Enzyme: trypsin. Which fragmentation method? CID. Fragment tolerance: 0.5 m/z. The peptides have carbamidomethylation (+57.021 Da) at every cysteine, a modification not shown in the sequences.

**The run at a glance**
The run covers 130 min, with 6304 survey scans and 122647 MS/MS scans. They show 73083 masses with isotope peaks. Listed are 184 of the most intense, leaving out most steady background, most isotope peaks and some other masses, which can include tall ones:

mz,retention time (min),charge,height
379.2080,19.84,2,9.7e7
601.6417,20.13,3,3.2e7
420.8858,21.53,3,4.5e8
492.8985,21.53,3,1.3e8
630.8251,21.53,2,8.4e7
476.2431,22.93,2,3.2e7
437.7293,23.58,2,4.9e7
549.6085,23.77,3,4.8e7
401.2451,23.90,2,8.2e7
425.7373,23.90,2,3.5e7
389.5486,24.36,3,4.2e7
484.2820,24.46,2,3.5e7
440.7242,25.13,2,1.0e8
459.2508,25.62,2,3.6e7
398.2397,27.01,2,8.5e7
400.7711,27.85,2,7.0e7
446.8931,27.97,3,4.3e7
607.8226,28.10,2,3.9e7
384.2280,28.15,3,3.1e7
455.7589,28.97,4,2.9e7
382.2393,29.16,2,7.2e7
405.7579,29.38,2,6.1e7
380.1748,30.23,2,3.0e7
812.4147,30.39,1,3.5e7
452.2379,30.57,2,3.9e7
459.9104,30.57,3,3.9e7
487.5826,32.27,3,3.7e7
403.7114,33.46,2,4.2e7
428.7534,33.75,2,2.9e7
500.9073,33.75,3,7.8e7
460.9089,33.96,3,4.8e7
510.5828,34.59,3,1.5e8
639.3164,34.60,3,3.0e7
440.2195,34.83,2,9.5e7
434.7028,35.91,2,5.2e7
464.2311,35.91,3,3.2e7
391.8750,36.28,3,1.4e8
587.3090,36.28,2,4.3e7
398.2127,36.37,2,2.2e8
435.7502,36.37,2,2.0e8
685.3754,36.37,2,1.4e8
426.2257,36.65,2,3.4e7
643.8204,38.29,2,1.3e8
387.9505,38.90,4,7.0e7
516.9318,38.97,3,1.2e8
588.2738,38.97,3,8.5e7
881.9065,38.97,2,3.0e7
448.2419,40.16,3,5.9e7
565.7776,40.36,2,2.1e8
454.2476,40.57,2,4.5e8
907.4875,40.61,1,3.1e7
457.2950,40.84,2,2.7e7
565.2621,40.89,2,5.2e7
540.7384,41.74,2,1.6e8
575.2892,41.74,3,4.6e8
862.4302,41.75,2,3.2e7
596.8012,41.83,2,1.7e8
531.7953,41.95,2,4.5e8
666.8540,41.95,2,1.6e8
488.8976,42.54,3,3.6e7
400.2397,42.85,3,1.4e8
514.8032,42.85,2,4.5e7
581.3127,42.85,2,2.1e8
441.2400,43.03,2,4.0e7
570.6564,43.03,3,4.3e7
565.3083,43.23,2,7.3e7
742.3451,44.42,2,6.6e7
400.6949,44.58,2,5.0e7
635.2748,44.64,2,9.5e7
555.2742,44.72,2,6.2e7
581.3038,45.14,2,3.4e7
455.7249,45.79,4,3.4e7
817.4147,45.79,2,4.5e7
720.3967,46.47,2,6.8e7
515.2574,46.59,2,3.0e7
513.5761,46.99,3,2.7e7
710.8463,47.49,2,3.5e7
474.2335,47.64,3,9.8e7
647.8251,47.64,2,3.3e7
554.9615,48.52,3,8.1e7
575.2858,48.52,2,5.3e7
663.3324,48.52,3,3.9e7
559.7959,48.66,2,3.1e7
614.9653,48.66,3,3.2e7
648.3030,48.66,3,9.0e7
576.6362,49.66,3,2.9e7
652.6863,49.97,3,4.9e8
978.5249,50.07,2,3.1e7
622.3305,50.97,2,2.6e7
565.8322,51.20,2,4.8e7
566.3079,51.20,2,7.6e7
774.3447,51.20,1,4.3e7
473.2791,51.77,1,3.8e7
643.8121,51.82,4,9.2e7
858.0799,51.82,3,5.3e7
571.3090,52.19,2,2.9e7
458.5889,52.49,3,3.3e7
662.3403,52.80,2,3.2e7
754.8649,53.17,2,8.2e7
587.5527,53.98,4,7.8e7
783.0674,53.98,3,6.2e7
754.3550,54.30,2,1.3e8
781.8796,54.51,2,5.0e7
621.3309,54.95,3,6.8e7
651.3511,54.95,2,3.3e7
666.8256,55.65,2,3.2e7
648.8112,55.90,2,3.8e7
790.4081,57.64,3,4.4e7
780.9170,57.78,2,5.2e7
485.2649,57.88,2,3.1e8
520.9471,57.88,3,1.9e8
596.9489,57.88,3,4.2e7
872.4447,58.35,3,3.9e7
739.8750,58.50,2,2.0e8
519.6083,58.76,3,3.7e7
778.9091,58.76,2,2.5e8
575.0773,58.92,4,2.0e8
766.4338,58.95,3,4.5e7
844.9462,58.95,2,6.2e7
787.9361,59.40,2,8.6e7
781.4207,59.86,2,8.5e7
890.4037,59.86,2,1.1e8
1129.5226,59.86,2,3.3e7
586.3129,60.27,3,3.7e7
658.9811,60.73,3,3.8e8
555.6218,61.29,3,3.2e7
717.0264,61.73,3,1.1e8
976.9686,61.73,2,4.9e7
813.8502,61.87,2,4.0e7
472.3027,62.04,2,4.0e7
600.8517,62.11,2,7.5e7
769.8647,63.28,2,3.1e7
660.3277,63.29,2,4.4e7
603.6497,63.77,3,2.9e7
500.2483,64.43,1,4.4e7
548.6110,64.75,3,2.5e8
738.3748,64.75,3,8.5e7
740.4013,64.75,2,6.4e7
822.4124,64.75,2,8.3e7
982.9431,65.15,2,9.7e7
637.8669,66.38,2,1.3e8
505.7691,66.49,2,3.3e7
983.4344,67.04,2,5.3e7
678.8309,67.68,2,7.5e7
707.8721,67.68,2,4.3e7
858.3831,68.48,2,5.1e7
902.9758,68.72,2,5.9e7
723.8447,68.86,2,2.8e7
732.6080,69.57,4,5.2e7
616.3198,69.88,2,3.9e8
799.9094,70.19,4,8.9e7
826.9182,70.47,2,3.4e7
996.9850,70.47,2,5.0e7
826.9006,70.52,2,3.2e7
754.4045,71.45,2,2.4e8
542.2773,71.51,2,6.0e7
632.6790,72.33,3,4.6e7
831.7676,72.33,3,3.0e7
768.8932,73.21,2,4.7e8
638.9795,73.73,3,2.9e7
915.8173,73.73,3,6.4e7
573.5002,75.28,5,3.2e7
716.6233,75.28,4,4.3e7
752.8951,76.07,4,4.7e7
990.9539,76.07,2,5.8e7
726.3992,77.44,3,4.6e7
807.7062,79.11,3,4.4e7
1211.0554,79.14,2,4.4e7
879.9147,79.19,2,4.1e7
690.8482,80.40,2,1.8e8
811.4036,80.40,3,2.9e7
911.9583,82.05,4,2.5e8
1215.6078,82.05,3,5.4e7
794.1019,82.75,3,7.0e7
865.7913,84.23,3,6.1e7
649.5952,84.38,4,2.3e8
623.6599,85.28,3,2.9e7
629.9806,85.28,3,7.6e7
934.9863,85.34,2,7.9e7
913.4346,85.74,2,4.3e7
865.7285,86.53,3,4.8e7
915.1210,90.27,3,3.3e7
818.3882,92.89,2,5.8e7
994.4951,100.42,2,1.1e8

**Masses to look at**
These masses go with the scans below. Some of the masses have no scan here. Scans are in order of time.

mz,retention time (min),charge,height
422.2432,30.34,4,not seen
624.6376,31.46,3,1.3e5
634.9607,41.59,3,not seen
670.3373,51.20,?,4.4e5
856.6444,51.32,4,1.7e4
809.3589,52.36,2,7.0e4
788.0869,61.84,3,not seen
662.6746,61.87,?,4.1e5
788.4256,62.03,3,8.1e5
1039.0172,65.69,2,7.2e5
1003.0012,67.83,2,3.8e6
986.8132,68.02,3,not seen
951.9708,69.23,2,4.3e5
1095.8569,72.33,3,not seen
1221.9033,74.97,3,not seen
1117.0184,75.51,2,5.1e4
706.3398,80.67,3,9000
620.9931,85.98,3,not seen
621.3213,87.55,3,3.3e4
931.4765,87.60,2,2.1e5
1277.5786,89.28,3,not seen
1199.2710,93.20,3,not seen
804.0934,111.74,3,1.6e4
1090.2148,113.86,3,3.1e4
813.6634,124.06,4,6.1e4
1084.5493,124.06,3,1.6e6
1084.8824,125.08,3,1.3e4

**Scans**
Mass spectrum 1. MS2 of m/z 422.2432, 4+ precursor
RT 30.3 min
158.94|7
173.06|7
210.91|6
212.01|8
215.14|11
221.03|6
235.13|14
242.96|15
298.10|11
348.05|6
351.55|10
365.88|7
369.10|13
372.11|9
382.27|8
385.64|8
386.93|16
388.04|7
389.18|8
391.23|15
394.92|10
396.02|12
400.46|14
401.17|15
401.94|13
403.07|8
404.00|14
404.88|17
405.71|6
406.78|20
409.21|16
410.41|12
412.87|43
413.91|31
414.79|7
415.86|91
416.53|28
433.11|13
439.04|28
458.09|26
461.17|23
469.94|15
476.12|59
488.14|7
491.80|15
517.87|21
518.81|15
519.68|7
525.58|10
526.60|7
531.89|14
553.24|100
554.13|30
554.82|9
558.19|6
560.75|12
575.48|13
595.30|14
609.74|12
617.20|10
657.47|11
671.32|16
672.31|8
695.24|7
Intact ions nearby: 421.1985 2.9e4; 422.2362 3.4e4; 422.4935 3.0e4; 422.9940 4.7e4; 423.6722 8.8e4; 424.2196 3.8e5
Identified fragments: 695.24 = y6; 560.75 = y10^2+; 215.14 = a2; 372.11 = b3 or y3; 609.74 = y11^2+ or b11^2+
Peptide call: IEEPPPTKVPEPPKK 0.90

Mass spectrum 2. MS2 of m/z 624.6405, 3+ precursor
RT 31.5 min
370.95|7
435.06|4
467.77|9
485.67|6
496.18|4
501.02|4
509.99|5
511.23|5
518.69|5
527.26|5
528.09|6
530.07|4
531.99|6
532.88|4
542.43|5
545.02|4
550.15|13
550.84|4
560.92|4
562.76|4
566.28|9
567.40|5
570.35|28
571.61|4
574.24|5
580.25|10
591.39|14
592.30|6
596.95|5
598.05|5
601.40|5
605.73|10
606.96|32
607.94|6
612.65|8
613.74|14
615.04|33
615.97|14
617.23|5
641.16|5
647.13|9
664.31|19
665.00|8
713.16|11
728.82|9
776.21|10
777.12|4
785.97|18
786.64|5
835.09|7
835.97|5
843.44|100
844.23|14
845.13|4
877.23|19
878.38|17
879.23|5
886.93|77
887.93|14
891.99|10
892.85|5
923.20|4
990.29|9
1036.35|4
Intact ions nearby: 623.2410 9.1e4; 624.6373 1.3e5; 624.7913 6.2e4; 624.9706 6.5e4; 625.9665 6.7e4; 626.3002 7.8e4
Identified fragments: 713.16 = y7; 550.15 = y10^2+; 606.96 = y11^2+; 664.31 = y12^2+; 728.82 = y13^2+; 785.97 = y14^2+; 843.44 = y15^2+; 886.93 = y16^2+; 580.25 = b10^2+; 527.26 = b5-H2O
Peptide call: VSDNEDLETRPGPSVEK 0.99

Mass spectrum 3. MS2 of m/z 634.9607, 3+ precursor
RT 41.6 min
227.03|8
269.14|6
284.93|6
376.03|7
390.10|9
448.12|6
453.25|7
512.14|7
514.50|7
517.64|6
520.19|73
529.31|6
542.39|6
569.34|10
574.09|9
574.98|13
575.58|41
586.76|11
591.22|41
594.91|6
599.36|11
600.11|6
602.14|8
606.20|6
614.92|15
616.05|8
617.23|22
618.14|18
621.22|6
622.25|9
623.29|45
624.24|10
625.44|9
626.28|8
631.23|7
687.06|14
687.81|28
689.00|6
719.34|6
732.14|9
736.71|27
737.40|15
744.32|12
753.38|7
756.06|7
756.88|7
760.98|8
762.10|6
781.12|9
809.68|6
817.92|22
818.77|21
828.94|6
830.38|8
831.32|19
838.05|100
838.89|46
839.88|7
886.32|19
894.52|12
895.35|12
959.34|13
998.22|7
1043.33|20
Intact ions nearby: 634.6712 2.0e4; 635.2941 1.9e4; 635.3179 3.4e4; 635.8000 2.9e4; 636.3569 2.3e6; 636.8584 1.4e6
Identified fragments: 606.20 = y5; 719.34 = y6; 453.25 = y7^2+; 753.38 = y12^2+; 817.92 = y13^2+; 886.32 = y14^2+; 591.22 = y14^3+; 269.14 = b2; 998.22 = b8; 687.06 = y11-H2O^2+
Peptide call: MHEDINEEWISDKTR 0.85

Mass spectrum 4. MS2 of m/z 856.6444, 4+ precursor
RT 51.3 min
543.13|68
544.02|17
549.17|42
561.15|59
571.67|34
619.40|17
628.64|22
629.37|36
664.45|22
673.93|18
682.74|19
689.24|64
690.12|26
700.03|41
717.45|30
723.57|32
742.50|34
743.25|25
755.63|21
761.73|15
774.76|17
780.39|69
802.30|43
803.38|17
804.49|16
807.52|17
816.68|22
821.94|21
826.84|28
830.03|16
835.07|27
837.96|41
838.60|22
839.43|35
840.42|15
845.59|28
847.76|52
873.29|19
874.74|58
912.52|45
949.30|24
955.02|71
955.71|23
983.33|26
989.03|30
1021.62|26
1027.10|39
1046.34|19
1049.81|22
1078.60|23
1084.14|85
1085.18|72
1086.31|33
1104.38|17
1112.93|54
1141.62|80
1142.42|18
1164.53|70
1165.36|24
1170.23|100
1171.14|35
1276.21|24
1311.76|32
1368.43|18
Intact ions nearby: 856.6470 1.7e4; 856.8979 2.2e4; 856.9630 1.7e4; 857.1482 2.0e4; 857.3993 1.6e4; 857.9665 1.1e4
Identified fragments: 561.15 = y5; 689.24 = y6; 802.30 = y7; 873.29 = y8; 664.45 = y14^2+; 682.74 = b11^2+; 955.02 = b16^2+; 983.33 = b17^2+; 723.57 = b19^3+; 1112.93 = b20^2+; 742.50 = b20^3+; 1141.62 = b21^2+; 1170.23 = b22^2+; 780.39 = b22^3+; 1276.21 = b24^2+; 1311.76 = b25^2+; 874.74 = b25^3+; 1368.43 = b26^2+; 912.52 = b26^3+; 1027.10 = b29^3+; 1046.34 = b30^3+; 1084.14 = b19^2+ or b31^3+; 690.12 = y6 isotope; 803.38 = y7 isotope
Peptide call: ERMEQFTAQNEEEKTGGMAGGGPDALQTDGLR 0.99

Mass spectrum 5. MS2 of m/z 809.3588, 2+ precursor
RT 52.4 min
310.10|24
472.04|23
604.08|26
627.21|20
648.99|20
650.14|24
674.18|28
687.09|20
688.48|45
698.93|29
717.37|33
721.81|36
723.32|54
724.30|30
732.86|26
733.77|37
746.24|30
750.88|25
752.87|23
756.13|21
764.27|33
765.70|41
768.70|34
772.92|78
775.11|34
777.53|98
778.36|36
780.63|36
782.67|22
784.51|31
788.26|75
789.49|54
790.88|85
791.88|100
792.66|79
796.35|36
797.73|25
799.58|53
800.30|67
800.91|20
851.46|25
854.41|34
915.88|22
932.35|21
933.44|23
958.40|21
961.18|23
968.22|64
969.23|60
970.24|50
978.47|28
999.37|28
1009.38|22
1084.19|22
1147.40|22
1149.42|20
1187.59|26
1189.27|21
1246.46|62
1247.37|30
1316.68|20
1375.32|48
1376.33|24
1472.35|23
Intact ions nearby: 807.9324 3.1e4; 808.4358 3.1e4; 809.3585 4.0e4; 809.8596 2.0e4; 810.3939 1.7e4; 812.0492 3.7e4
Identified fragments: 310.10 = y2; 723.32 = y6; 854.41 = y7; 968.22 = y8; 1246.46 = y10; 1375.32 = y11; 688.48 = y11^2+; 752.87 = y12^2+; 650.14 = b5; 764.27 = b6; 1009.38 = b8; 746.24 = b6-H2O; 800.30 = precursor-H2O^2+; 724.30 = y6 isotope; 1247.37 = y10 isotope; 1376.33 = y11 isotope
Peptide call: LEEN(deam)YNMNDALYK 0.50; or LEENYN(deam)MNDALYK 0.45
The fragments leave the site open.

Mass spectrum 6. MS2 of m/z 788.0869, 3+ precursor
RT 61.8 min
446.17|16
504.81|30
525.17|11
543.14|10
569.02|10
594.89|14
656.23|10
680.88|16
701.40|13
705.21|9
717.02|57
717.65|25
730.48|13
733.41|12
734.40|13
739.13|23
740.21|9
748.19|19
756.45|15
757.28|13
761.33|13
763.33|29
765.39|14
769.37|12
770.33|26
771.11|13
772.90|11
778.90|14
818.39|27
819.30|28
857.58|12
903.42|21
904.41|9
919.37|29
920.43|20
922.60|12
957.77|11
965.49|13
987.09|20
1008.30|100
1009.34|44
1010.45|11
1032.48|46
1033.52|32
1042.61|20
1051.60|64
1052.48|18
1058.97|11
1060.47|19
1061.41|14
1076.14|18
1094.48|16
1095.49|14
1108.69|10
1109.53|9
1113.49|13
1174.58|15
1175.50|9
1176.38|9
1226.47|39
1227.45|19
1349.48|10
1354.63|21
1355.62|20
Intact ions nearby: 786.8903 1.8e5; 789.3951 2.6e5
Identified fragments: 748.19 = y7; 1008.30 = y9; 504.81 = y9^2+; 730.48 = y13^2+; 922.60 = y16^2+; 987.09 = y17^2+; 1051.60 = y18^2+; 903.42 = b7; 1113.49 = b9; 1226.47 = b10; 1354.63 = b11; 957.77 = b16^2+; 1058.97 = b18^2+; 1108.69 = b19^2+; 904.41 = b7 isotope; 1009.34 = y9 isotope; 1227.45 = b10 isotope; 1355.62 = b11 isotope
Peptide call: FLEEEVRPLLKPYGNEMAVK 0.99

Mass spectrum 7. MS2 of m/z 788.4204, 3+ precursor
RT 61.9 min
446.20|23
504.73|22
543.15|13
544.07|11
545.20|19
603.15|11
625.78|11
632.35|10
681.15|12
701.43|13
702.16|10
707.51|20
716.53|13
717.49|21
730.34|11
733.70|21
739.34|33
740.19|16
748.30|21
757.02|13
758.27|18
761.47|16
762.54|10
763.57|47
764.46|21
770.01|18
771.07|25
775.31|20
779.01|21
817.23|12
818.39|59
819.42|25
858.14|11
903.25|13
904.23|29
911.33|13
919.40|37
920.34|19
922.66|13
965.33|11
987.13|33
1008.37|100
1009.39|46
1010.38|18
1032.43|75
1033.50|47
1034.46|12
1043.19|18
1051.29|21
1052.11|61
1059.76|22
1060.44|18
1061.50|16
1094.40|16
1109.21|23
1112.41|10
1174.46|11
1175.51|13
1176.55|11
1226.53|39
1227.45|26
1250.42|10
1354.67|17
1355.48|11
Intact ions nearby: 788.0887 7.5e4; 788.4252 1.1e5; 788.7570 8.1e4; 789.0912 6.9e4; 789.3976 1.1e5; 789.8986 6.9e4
Identified fragments: 748.30 = y7; 911.33 = y8; 1008.37 = y9; 504.73 = y9^2+; 625.78 = y11^2+; 858.14 = y15^2+; 922.66 = y16^2+; 987.13 = y17^2+; 903.25 = b7; 1226.53 = b10; 1354.67 = b11; 717.49 = b12-H2O^2+; 730.34 = y13^2+ or y7-H2O; 739.34 = y19^3+ or b19^3+; 1009.39 = y9 isotope; 1227.45 = b10 isotope; 1355.48 = b11 isotope
Peptide call: FLEEEVRPLLKPYGNEMAVK isolated at M+1 0.85

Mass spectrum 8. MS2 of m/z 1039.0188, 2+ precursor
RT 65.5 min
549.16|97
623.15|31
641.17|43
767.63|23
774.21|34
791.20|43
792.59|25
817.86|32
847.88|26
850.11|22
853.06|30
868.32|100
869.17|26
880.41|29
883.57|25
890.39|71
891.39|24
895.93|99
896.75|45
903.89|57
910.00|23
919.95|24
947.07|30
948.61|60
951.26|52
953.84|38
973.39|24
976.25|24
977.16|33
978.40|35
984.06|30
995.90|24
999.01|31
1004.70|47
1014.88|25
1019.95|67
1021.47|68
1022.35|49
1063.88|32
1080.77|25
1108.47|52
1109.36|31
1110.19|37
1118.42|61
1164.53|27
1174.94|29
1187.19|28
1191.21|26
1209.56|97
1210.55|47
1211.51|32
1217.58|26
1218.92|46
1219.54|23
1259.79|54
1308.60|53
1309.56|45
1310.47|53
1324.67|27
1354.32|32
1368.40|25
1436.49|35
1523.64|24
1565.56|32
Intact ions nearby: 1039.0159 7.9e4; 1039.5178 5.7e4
Identified fragments: 549.16 = y5; 791.20 = y7; 890.39 = y8; 1108.47 = y10; 1209.56 = y11; 1308.60 = y12; 1436.49 = y13; 1565.56 = y14; 883.57 = y16^2+; 641.17 = b6; 868.32 = b8; 623.15 = b6-H2O; 847.88 = y15^2+ or b16-H2O^2+; 869.17 = b8 isotope; 891.39 = y8 isotope; 1109.36 = y10 isotope; 1210.55 = y11 isotope; 1309.56 = y12 isotope
Peptide call: (pyro)-QSLAEEQVTAFVNKPSMSK 0.99

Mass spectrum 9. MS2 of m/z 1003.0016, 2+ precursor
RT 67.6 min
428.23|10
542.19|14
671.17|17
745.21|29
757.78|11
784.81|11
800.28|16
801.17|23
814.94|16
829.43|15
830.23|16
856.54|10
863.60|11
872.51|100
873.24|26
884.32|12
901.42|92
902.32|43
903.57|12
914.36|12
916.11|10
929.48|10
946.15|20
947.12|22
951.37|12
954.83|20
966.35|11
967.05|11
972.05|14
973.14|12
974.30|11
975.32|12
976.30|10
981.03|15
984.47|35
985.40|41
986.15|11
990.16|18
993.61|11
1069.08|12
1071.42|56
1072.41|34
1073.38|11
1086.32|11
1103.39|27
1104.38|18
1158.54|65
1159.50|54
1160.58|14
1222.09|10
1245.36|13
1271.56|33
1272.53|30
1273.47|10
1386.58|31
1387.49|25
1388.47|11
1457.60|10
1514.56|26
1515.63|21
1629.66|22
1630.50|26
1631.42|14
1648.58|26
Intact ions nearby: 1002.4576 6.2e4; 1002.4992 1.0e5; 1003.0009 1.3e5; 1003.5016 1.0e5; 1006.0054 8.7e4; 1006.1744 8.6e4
Identified fragments: 1271.56 = y12; 1514.56 = y14; 757.78 = y14^2+; 1629.66 = y15; 1272.53 = y12 isotope; 1630.50 = y15 isotope
Peptide call: YVLDDQYTSSSGAKFPVK 0.70

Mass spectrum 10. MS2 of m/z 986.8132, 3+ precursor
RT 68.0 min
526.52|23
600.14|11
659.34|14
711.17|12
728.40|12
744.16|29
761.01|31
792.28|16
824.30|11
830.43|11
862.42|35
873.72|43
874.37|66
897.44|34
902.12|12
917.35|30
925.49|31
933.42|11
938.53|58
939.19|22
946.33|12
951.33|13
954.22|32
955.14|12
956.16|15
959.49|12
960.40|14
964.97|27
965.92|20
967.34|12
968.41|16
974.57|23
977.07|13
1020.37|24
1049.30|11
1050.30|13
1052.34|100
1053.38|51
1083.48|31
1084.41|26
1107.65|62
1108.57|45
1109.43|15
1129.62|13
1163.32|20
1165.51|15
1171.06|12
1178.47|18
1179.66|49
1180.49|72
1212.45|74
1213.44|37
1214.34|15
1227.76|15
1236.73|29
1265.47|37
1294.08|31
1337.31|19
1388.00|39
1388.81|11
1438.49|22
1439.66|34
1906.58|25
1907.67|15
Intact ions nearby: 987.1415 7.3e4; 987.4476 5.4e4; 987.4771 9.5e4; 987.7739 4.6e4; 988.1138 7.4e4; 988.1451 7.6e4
Identified fragments: 728.40 = y6; 1052.34 = y9; 1165.51 = y10; 761.01 = y13^2+; 874.37 = y15^2+; 938.53 = y16^2+; 744.16 = b6; 1083.48 = b9; 1212.45 = b10; 1438.49 = b12; 897.44 = b15^2+; 1906.58 = b16; 954.22 = b16^2+; 1180.49 = b20^2+; 1294.08 = b22^2+; 824.30 = b7-NH3 or b14-H2O^2+; 1053.38 = y9 isotope; 1084.41 = b9 isotope; 1213.44 = b10 isotope; 1907.67 = b16 isotope
Peptide call: FIQPEEPELEPEPEEIPVQEPEPEK 0.90

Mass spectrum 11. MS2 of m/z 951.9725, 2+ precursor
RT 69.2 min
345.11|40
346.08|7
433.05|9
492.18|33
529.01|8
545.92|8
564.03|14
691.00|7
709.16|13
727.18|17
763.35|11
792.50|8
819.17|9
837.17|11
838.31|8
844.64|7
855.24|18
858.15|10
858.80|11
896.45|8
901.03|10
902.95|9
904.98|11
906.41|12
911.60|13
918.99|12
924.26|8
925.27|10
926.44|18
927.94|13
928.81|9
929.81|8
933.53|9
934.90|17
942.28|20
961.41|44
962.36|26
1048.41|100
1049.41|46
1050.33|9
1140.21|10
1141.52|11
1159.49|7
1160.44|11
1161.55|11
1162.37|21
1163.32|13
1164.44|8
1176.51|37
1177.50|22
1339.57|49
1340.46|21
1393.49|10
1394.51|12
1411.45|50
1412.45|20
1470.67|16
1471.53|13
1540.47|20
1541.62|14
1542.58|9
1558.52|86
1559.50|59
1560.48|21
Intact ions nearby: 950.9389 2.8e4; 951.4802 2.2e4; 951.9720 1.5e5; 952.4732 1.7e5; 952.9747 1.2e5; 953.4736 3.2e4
Identified fragments: 345.11 = y3; 492.18 = y4; 763.35 = y7; 961.41 = y9; 1048.41 = y10; 1176.51 = y11; 1339.57 = y12; 1470.67 = y13; 792.50 = y14^2+; 433.05 = b4; 564.03 = b5; 727.18 = b6; 855.24 = b7; 942.28 = b8; 1411.45 = b13; 1558.52 = b14; 1159.49 = y11-NH3; 709.16 = b6-H2O; 837.17 = b7-H2O; 924.26 = b8-H2O; 925.27 = b8-NH3; 1393.49 = b13-H2O; 1394.51 = b13-NH3; 962.36 = y9 isotope; 1049.41 = y10 isotope; 1177.50 = y11 isotope; 1340.46 = y12 isotope; 1412.45 = b13 isotope; 1471.53 = y13 isotope; 1559.50 = b14 isotope
Peptide call: STMLMYQSPTTGLFPTK 0.99

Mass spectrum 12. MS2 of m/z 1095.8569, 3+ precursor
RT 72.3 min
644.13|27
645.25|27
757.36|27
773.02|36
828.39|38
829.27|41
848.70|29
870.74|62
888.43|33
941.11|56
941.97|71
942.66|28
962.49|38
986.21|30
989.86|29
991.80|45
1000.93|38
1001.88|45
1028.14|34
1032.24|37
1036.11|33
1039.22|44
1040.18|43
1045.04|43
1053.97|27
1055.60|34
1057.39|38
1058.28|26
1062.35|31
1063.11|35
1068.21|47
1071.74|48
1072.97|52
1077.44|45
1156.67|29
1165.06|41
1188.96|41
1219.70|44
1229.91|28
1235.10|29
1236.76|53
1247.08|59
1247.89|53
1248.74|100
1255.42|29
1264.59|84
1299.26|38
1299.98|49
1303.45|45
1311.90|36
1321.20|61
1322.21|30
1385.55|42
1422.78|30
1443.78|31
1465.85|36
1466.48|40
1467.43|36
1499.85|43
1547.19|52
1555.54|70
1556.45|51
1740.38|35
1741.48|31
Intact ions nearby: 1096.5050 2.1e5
Identified fragments: 757.36 = y6; 828.39 = y7; 1299.26 = y24^2+; 1465.85 = y27^2+; 1039.22 = y29^3+; 870.74 = b16^2+; 991.80 = b19^2+; 1264.59 = b25^2+; 1321.20 = b26^2+; 1385.55 = b27^2+; 942.66 = y26-H2O^3+
Peptide call: AVLASMDNENMHTPDIGGQGTTSQ(deam)AIQDIIR isolated at M+1 0.75; or AVLASMDNENMHTPDIGGQ(deam)GTTSQAIQDIIR isolated at M+1 0.10

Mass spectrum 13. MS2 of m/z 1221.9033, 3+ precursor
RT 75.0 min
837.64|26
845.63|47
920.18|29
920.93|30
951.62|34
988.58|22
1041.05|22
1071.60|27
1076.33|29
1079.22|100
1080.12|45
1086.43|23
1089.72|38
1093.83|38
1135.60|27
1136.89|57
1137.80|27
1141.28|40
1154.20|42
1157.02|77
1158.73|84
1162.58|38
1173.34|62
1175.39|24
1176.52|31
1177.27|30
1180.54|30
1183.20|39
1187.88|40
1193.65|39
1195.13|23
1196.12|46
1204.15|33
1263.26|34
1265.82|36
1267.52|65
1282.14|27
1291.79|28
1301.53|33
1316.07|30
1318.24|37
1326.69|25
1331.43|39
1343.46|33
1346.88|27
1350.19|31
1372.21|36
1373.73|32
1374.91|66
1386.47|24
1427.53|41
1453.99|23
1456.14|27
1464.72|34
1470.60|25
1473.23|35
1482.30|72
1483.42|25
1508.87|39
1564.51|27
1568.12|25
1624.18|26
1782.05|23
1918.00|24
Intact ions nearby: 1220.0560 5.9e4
Identified fragments: 1180.54 = y10; 1464.72 = y13; 845.63 = y15^2+; 1079.22 = y19^2+; 1135.60 = y20^2+; 1265.82 = y22^2+
Peptide call: SISLEAVGSAGCEMLPCPIPQVGKEDNSFPDNSR isolated at M+2 0.55

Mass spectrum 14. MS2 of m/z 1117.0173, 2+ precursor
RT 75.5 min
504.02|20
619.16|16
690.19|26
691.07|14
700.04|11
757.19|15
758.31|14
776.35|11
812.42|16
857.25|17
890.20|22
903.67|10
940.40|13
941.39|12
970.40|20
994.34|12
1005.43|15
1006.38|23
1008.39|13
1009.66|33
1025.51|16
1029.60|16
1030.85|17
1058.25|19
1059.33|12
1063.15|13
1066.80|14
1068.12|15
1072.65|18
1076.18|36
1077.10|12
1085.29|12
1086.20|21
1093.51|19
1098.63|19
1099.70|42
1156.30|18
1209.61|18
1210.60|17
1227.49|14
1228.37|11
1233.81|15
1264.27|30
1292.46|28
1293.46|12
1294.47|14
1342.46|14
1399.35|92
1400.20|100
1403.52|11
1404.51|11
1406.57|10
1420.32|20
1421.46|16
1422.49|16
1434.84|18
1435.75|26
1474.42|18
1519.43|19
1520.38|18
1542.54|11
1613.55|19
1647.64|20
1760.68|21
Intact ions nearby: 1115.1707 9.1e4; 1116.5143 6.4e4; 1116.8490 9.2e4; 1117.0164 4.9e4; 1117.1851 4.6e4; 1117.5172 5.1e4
Identified fragments: 504.02 = y4; 619.16 = y5; 690.19 = y6; 890.20 = y8; 1005.43 = y9; 1076.18 = y10; 1292.46 = y12; 1420.32 = y13; 1519.43 = y14; 1647.64 = y15; 1760.68 = y16; 812.42 = b7; 940.40 = b8; 1156.30 = b10; 1227.49 = b11; 1342.46 = b12; 1542.54 = b14; 1613.55 = b15; 1058.25 = y10-H2O; 691.07 = y6 isotope; 1059.33 = y10-H2O isotope; 1077.10 = y10 isotope; 1228.37 = b11 isotope; 1293.46 = y12 isotope; 1421.46 = y13 isotope; 1520.38 = y14 isotope
Peptide call: N(deam)DLQLQVQSEADSLADAEER isolated at M+1 0.90

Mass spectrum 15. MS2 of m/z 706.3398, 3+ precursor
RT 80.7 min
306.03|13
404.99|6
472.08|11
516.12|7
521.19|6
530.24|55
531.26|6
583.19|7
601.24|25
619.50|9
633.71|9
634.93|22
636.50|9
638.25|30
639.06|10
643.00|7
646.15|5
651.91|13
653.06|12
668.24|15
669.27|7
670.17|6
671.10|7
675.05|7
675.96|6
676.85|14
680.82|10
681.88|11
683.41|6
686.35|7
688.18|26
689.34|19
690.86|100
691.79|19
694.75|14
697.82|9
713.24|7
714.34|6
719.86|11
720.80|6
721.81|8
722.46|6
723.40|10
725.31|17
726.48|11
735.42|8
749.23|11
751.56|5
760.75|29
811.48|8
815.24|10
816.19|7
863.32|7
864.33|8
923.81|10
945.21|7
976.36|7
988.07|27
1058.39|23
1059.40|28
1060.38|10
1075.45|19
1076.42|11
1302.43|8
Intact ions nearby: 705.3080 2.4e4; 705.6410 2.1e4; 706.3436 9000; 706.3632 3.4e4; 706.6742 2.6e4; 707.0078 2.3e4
Identified fragments: 815.24 = y7; 1059.40 = y9; 923.81 = y15^2+; 988.07 = y16^2+; 1058.39 = b9; 1302.43 = b11; 651.91 = b11^2+; 725.31 = b12^2+; 760.75 = b13^2+; 811.48 = b14^2+; 530.24 = y9^2+ or b9^2+; 668.24 = y6 or y11^2+; 1060.38 = y9 isotope
Peptide call: AAEEFHPYIPFFATFDSK 0.90

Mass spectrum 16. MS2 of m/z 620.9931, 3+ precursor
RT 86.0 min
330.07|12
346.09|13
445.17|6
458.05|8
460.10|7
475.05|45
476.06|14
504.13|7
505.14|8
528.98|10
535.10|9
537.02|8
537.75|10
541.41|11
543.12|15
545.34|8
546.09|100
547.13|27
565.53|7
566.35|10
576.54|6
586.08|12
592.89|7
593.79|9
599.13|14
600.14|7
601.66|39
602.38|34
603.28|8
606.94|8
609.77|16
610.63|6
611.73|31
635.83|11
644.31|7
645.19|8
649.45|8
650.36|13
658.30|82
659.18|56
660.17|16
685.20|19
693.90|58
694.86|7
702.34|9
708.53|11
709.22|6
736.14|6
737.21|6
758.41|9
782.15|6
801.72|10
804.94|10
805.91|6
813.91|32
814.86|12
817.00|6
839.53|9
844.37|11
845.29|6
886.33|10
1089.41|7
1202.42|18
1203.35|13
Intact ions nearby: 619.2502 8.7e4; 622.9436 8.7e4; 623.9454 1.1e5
Identified fragments: 346.09 = y3; 475.05 = y4; 546.09 = y5; 659.18 = y6; 330.07 = y6^2+; 886.33 = y8; 565.53 = y10^2+; 708.53 = y13^2+; 813.91 = y15^2+; 445.17 = b4; 844.37 = b8; 1089.41 = b10; 545.34 = b10^2+; 1202.42 = b11; 601.66 = b11^2+; 693.90 = b13^2+; 758.41 = b14^2+; 458.05 = y4-NH3; 804.94 = y15-H2O^2+; 599.13 = b6-H2O; 658.30 = y12^2+ or b12^2+; 476.06 = y4 isotope; 547.13 = y5 isotope; 660.17 = y6 isotope; 845.29 = b8 isotope; 1203.35 = b11 isotope
Peptide call: FSPLTANLMNLLAENGR 0.99

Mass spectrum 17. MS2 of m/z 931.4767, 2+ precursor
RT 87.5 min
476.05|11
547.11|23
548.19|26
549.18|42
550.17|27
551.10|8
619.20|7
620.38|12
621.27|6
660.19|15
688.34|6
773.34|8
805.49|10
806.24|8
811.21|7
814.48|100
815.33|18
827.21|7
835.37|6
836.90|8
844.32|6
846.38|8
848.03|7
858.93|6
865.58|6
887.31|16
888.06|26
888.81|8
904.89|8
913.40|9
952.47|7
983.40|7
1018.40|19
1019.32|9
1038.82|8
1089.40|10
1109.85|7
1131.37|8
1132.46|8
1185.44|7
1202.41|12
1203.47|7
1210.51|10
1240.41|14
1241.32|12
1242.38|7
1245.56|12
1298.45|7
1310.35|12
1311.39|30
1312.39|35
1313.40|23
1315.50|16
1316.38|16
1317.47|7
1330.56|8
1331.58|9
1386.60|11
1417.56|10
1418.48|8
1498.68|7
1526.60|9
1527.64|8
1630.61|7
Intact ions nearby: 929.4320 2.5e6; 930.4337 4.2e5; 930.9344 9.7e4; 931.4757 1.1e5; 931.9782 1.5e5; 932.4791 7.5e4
Compared with scan 16, the neutral mass is about 0.98 Da heavier. Shared peaks include that scan's b8, b10 and b11.
Identified fragments: 476.05 = y4; 547.11 = y5; 660.19 = y6; 773.34 = y7; 887.31 = y8; 1018.40 = y9; 1131.37 = y10; 1245.56 = y11; 1417.56 = y13; 814.48 = y15^2+; 844.32 = b8; 1089.40 = b10; 1202.41 = b11; 1315.50 = b12; 1386.60 = b13; 1630.61 = b15; 805.49 = y15-H2O^2+; 827.21 = b8-NH3; 1185.44 = b11-NH3; 1498.68 = b14-NH3; 1019.32 = y9 isotope; 1203.47 = b11 isotope; 1418.48 = y13 isotope
Peptide call: FSPLTANLMNLLAEN(deam)GR 0.90

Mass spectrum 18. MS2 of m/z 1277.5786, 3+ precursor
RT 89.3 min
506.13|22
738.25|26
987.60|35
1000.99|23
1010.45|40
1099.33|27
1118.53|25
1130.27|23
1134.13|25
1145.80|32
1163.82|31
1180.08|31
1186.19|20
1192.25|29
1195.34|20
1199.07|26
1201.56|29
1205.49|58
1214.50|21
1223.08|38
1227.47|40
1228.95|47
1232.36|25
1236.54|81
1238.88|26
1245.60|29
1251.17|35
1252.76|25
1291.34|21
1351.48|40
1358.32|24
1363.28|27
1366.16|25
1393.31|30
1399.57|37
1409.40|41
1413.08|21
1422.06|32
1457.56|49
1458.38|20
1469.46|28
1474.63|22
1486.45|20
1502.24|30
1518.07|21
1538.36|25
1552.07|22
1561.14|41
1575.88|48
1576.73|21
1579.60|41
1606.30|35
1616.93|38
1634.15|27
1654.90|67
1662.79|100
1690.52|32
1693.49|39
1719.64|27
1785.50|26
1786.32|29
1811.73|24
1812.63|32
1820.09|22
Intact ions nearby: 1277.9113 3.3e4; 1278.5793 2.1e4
Identified fragments: 506.13 = y4; 987.60 = y8; 1457.56 = y12; 1811.73 = y16; 1393.31 = y24^2+; 1486.45 = y26^2+; 1690.52 = b15; 1236.54 = b23^2+; 1422.06 = b26^2+; 1561.14 = b28^2+; 1662.79 = b30^2+; 1099.33 = y9-NH3; 1000.99 = b18-H2O^2+; 1227.47 = b23-H2O^2+; 1413.08 = b26-H2O^2+; 1552.07 = b28-NH3^2+ or b28-H2O^2+; 1458.38 = y12 isotope; 1812.63 = y16 isotope
Peptide call: GSDWLGDQDAIHYMTEQAPASVVELENYGM(ox)PFSR isolated at M+1 0.85

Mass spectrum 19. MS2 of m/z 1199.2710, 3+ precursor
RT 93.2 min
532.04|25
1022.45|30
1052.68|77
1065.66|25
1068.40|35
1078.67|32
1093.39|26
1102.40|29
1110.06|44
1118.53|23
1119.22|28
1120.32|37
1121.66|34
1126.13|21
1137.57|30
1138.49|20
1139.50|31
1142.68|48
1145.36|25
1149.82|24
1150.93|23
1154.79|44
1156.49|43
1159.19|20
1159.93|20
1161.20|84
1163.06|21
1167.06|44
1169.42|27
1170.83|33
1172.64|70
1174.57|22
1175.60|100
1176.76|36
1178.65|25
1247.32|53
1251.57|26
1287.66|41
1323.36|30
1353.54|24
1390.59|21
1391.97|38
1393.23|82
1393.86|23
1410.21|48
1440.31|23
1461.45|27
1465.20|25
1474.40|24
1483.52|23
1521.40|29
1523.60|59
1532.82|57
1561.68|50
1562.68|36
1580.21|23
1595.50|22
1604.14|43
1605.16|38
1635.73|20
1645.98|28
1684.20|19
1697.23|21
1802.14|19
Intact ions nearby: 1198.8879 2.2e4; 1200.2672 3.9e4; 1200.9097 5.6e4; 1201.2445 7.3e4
Identified fragments: 1022.45 = y10; 1393.86 = y14; 1604.14 = y31^2+; 1052.68 = b20^2+; 1102.40 = b21^2+; 1159.93 = b22^2+; 1287.66 = b25^2+; 1353.54 = b26^2+; 1483.52 = b28^2+; 1532.82 = b29^2+; 1561.68 = b30^2+; 1697.23 = b33^2+; 1595.50 = y31-H2O^2+; 1474.40 = b28-H2O^2+; 1093.39 = y11 or b21-H2O^2+; 1175.60 = y23^2+ or y34^3+
Peptide call: ASMVPSTYHSVSPPGYTILDVDANAMLFVGGLTGK 0.90

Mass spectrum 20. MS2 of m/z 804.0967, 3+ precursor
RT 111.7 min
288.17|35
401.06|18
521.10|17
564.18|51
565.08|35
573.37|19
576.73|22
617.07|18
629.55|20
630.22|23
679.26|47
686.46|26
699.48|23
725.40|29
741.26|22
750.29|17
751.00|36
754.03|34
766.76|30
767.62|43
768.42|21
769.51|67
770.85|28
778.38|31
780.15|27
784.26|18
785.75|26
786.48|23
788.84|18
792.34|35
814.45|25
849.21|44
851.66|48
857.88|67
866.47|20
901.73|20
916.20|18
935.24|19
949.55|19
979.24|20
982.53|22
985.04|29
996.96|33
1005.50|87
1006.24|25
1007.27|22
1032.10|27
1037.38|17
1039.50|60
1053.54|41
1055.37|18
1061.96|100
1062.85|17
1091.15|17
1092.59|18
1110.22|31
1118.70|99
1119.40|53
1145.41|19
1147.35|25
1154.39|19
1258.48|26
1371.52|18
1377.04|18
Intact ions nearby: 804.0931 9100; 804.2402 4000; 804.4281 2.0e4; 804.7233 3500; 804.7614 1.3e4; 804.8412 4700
Identified fragments: 288.17 = y2; 564.18 = y4; 679.26 = y5; 778.38 = y6; 1039.50 = y8; 576.73 = y9^2+; 1091.15 = y19^2+; 1145.41 = b11; 573.37 = b11^2+; 1258.48 = b12; 686.46 = b13^2+; 866.47 = b16^2+; 1005.50 = b18^2+; 1061.96 = b19^2+; 1118.70 = b20^2+
Peptide call: TQTGNTTTINIIICTVDYLLR 0.99

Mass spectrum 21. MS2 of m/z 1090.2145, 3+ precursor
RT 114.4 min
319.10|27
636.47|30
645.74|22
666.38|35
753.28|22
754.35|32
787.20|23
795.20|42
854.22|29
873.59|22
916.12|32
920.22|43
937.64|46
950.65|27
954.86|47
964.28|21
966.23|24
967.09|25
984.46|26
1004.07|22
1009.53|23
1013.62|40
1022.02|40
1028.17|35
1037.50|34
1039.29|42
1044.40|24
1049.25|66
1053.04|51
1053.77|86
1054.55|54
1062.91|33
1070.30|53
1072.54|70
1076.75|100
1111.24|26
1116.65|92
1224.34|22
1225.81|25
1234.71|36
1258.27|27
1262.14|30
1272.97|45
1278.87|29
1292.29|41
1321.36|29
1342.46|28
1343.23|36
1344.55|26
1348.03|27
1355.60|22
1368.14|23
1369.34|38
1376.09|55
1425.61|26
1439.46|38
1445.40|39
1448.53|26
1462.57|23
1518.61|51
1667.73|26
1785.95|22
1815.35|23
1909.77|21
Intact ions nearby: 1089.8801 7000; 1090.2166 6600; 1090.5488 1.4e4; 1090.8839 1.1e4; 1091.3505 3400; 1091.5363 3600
Identified fragments: -
Peptide call: unassigned

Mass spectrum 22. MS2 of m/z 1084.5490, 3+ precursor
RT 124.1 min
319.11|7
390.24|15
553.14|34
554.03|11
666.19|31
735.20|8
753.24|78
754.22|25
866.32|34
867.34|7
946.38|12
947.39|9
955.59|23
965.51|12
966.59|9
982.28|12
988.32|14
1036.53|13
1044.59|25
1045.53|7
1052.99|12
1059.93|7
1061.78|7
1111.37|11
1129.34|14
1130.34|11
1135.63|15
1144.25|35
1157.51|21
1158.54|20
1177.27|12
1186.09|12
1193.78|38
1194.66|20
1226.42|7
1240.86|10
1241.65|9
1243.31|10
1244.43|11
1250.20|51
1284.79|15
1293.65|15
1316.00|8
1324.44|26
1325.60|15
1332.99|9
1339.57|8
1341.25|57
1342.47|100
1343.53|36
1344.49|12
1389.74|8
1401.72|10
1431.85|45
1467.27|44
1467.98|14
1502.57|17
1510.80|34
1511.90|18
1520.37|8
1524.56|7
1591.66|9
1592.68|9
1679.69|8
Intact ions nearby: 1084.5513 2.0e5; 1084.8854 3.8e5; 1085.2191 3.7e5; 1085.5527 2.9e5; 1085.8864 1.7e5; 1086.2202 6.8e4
Identified fragments: 319.11 = y3; 553.14 = y5; 666.19 = y6; 753.24 = y7; 866.32 = y8; 965.51 = y9; 1036.53 = y10; 955.59 = y18^2+; 1061.78 = y20^2+; 1135.63 = y21^2+; 1186.09 = y22^2+; 1389.74 = y25^2+; 982.28 = b8; 1129.34 = b9; 1243.31 = b10; 1342.47 = b11; 988.32 = b17^2+; 1044.59 = b18^2+; 1144.25 = b20^2+; 1193.78 = b21^2+; 1250.20 = b22^2+; 1293.65 = b23^2+; 1431.85 = b25^2+; 1467.27 = b26^2+; 1510.80 = b27^2+; 946.38 = y18-H2O^2+; 1052.99 = y20-H2O^2+; 1111.37 = b9-H2O; 1226.42 = b10-NH3; 1284.79 = b23-H2O^2+; 1341.25 = b24-H2O^2+; 1324.44 = b11-H2O or y24^2+; 554.03 = y5 isotope; 754.22 = y7 isotope; 867.34 = y8 isotope; 966.59 = y9 isotope; 1130.34 = b9 isotope; 1343.53 = b11 isotope
Peptide call: MTQIMFETFNVPAMYVAIQAVLSLYASGR 0.99

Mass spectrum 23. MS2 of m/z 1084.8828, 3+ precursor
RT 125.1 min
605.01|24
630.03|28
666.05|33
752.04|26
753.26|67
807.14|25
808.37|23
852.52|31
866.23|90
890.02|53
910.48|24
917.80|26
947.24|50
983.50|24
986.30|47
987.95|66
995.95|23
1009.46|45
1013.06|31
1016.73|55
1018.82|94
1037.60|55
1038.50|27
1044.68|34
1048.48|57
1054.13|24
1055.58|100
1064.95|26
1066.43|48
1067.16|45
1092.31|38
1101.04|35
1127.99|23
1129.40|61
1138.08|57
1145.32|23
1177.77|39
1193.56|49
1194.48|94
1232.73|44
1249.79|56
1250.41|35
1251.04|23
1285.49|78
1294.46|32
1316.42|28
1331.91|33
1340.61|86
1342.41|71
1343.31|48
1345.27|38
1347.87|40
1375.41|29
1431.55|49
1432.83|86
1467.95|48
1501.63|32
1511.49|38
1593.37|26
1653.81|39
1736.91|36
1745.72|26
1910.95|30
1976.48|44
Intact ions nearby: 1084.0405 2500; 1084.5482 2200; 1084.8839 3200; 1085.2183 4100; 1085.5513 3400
Identified fragments: 666.05 = y6; 753.26 = y7; 866.23 = y8; 1910.95 = y18; 605.01 = b5; 752.04 = b6; 1129.40 = b9; 1342.41 = b11; 987.95 = b17^2+; 1044.68 = b18^2+; 1194.48 = b21^2+; 1250.41 = b22^2+; 1294.46 = b23^2+; 1467.95 = b26^2+; 1511.49 = b27^2+; 1343.31 = b11 isotope
Peptide call: MTQIMFETFNVPAMYVAIQ(deam)AVLSLYASGR 0.35; or MTQIMFETFNVPAMYVAIQAVLSLYASGR isolated at M+1 0.05

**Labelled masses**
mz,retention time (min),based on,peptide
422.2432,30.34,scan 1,IEEPPPTKVPEPPKK
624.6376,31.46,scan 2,VSDNEDLETRPGPSVEK
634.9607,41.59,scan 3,MHEDINEEWISDKTR
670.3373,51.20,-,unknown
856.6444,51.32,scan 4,ERMEQFTAQNEEEKTGGMAGGGPDALQTDGLR
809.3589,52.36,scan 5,LEEN(deam)YNMNDALYK (site uncertain)
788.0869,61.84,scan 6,FLEEEVRPLLKPYGNEMAVK
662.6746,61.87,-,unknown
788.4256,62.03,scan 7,FLEEEVRPLLKPYGNEMAVK isolated at M+1
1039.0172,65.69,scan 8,(pyro)-QSLAEEQVTAFVNKPSMSK
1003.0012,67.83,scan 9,YVLDDQYTSSSGAKFPVK (uncertain)
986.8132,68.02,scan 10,FIQPEEPELEPEPEEIPVQEPEPEK
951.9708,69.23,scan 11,STMLMYQSPTTGLFPTK
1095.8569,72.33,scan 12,AVLASMDNENMHTPDIGGQGTTSQ(deam)AIQDIIR isolated at M+1 (uncertain)
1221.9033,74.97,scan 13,SISLEAVGSAGCEMLPCPIPQVGKEDNSFPDNSR isolated at M+2 (uncertain)
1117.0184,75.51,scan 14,N(deam)DLQLQVQSEADSLADAEER isolated at M+1
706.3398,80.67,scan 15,AAEEFHPYIPFFATFDSK
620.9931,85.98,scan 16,FSPLTANLMNLLAENGR
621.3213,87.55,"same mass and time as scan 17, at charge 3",FSPLTANLMNLLAEN(deam)GR
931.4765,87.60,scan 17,FSPLTANLMNLLAEN(deam)GR
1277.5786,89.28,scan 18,GSDWLGDQDAIHYMTEQAPASVVELENYGM(ox)PFSR isolated at M+1
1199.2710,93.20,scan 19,ASMVPSTYHSVSPPGYTILDVDANAMLFVGGLTGK
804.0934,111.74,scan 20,TQTGNTTTINIIICTVDYLLR
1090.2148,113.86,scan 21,unknown
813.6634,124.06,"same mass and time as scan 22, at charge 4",MTQIMFETFNVPAMYVAIQAVLSLYASGR
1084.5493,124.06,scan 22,MTQIMFETFNVPAMYVAIQAVLSLYASGR
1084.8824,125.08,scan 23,MTQIMFETFNVPAMYVAIQ(deam)AVLSLYASGR (only a guess)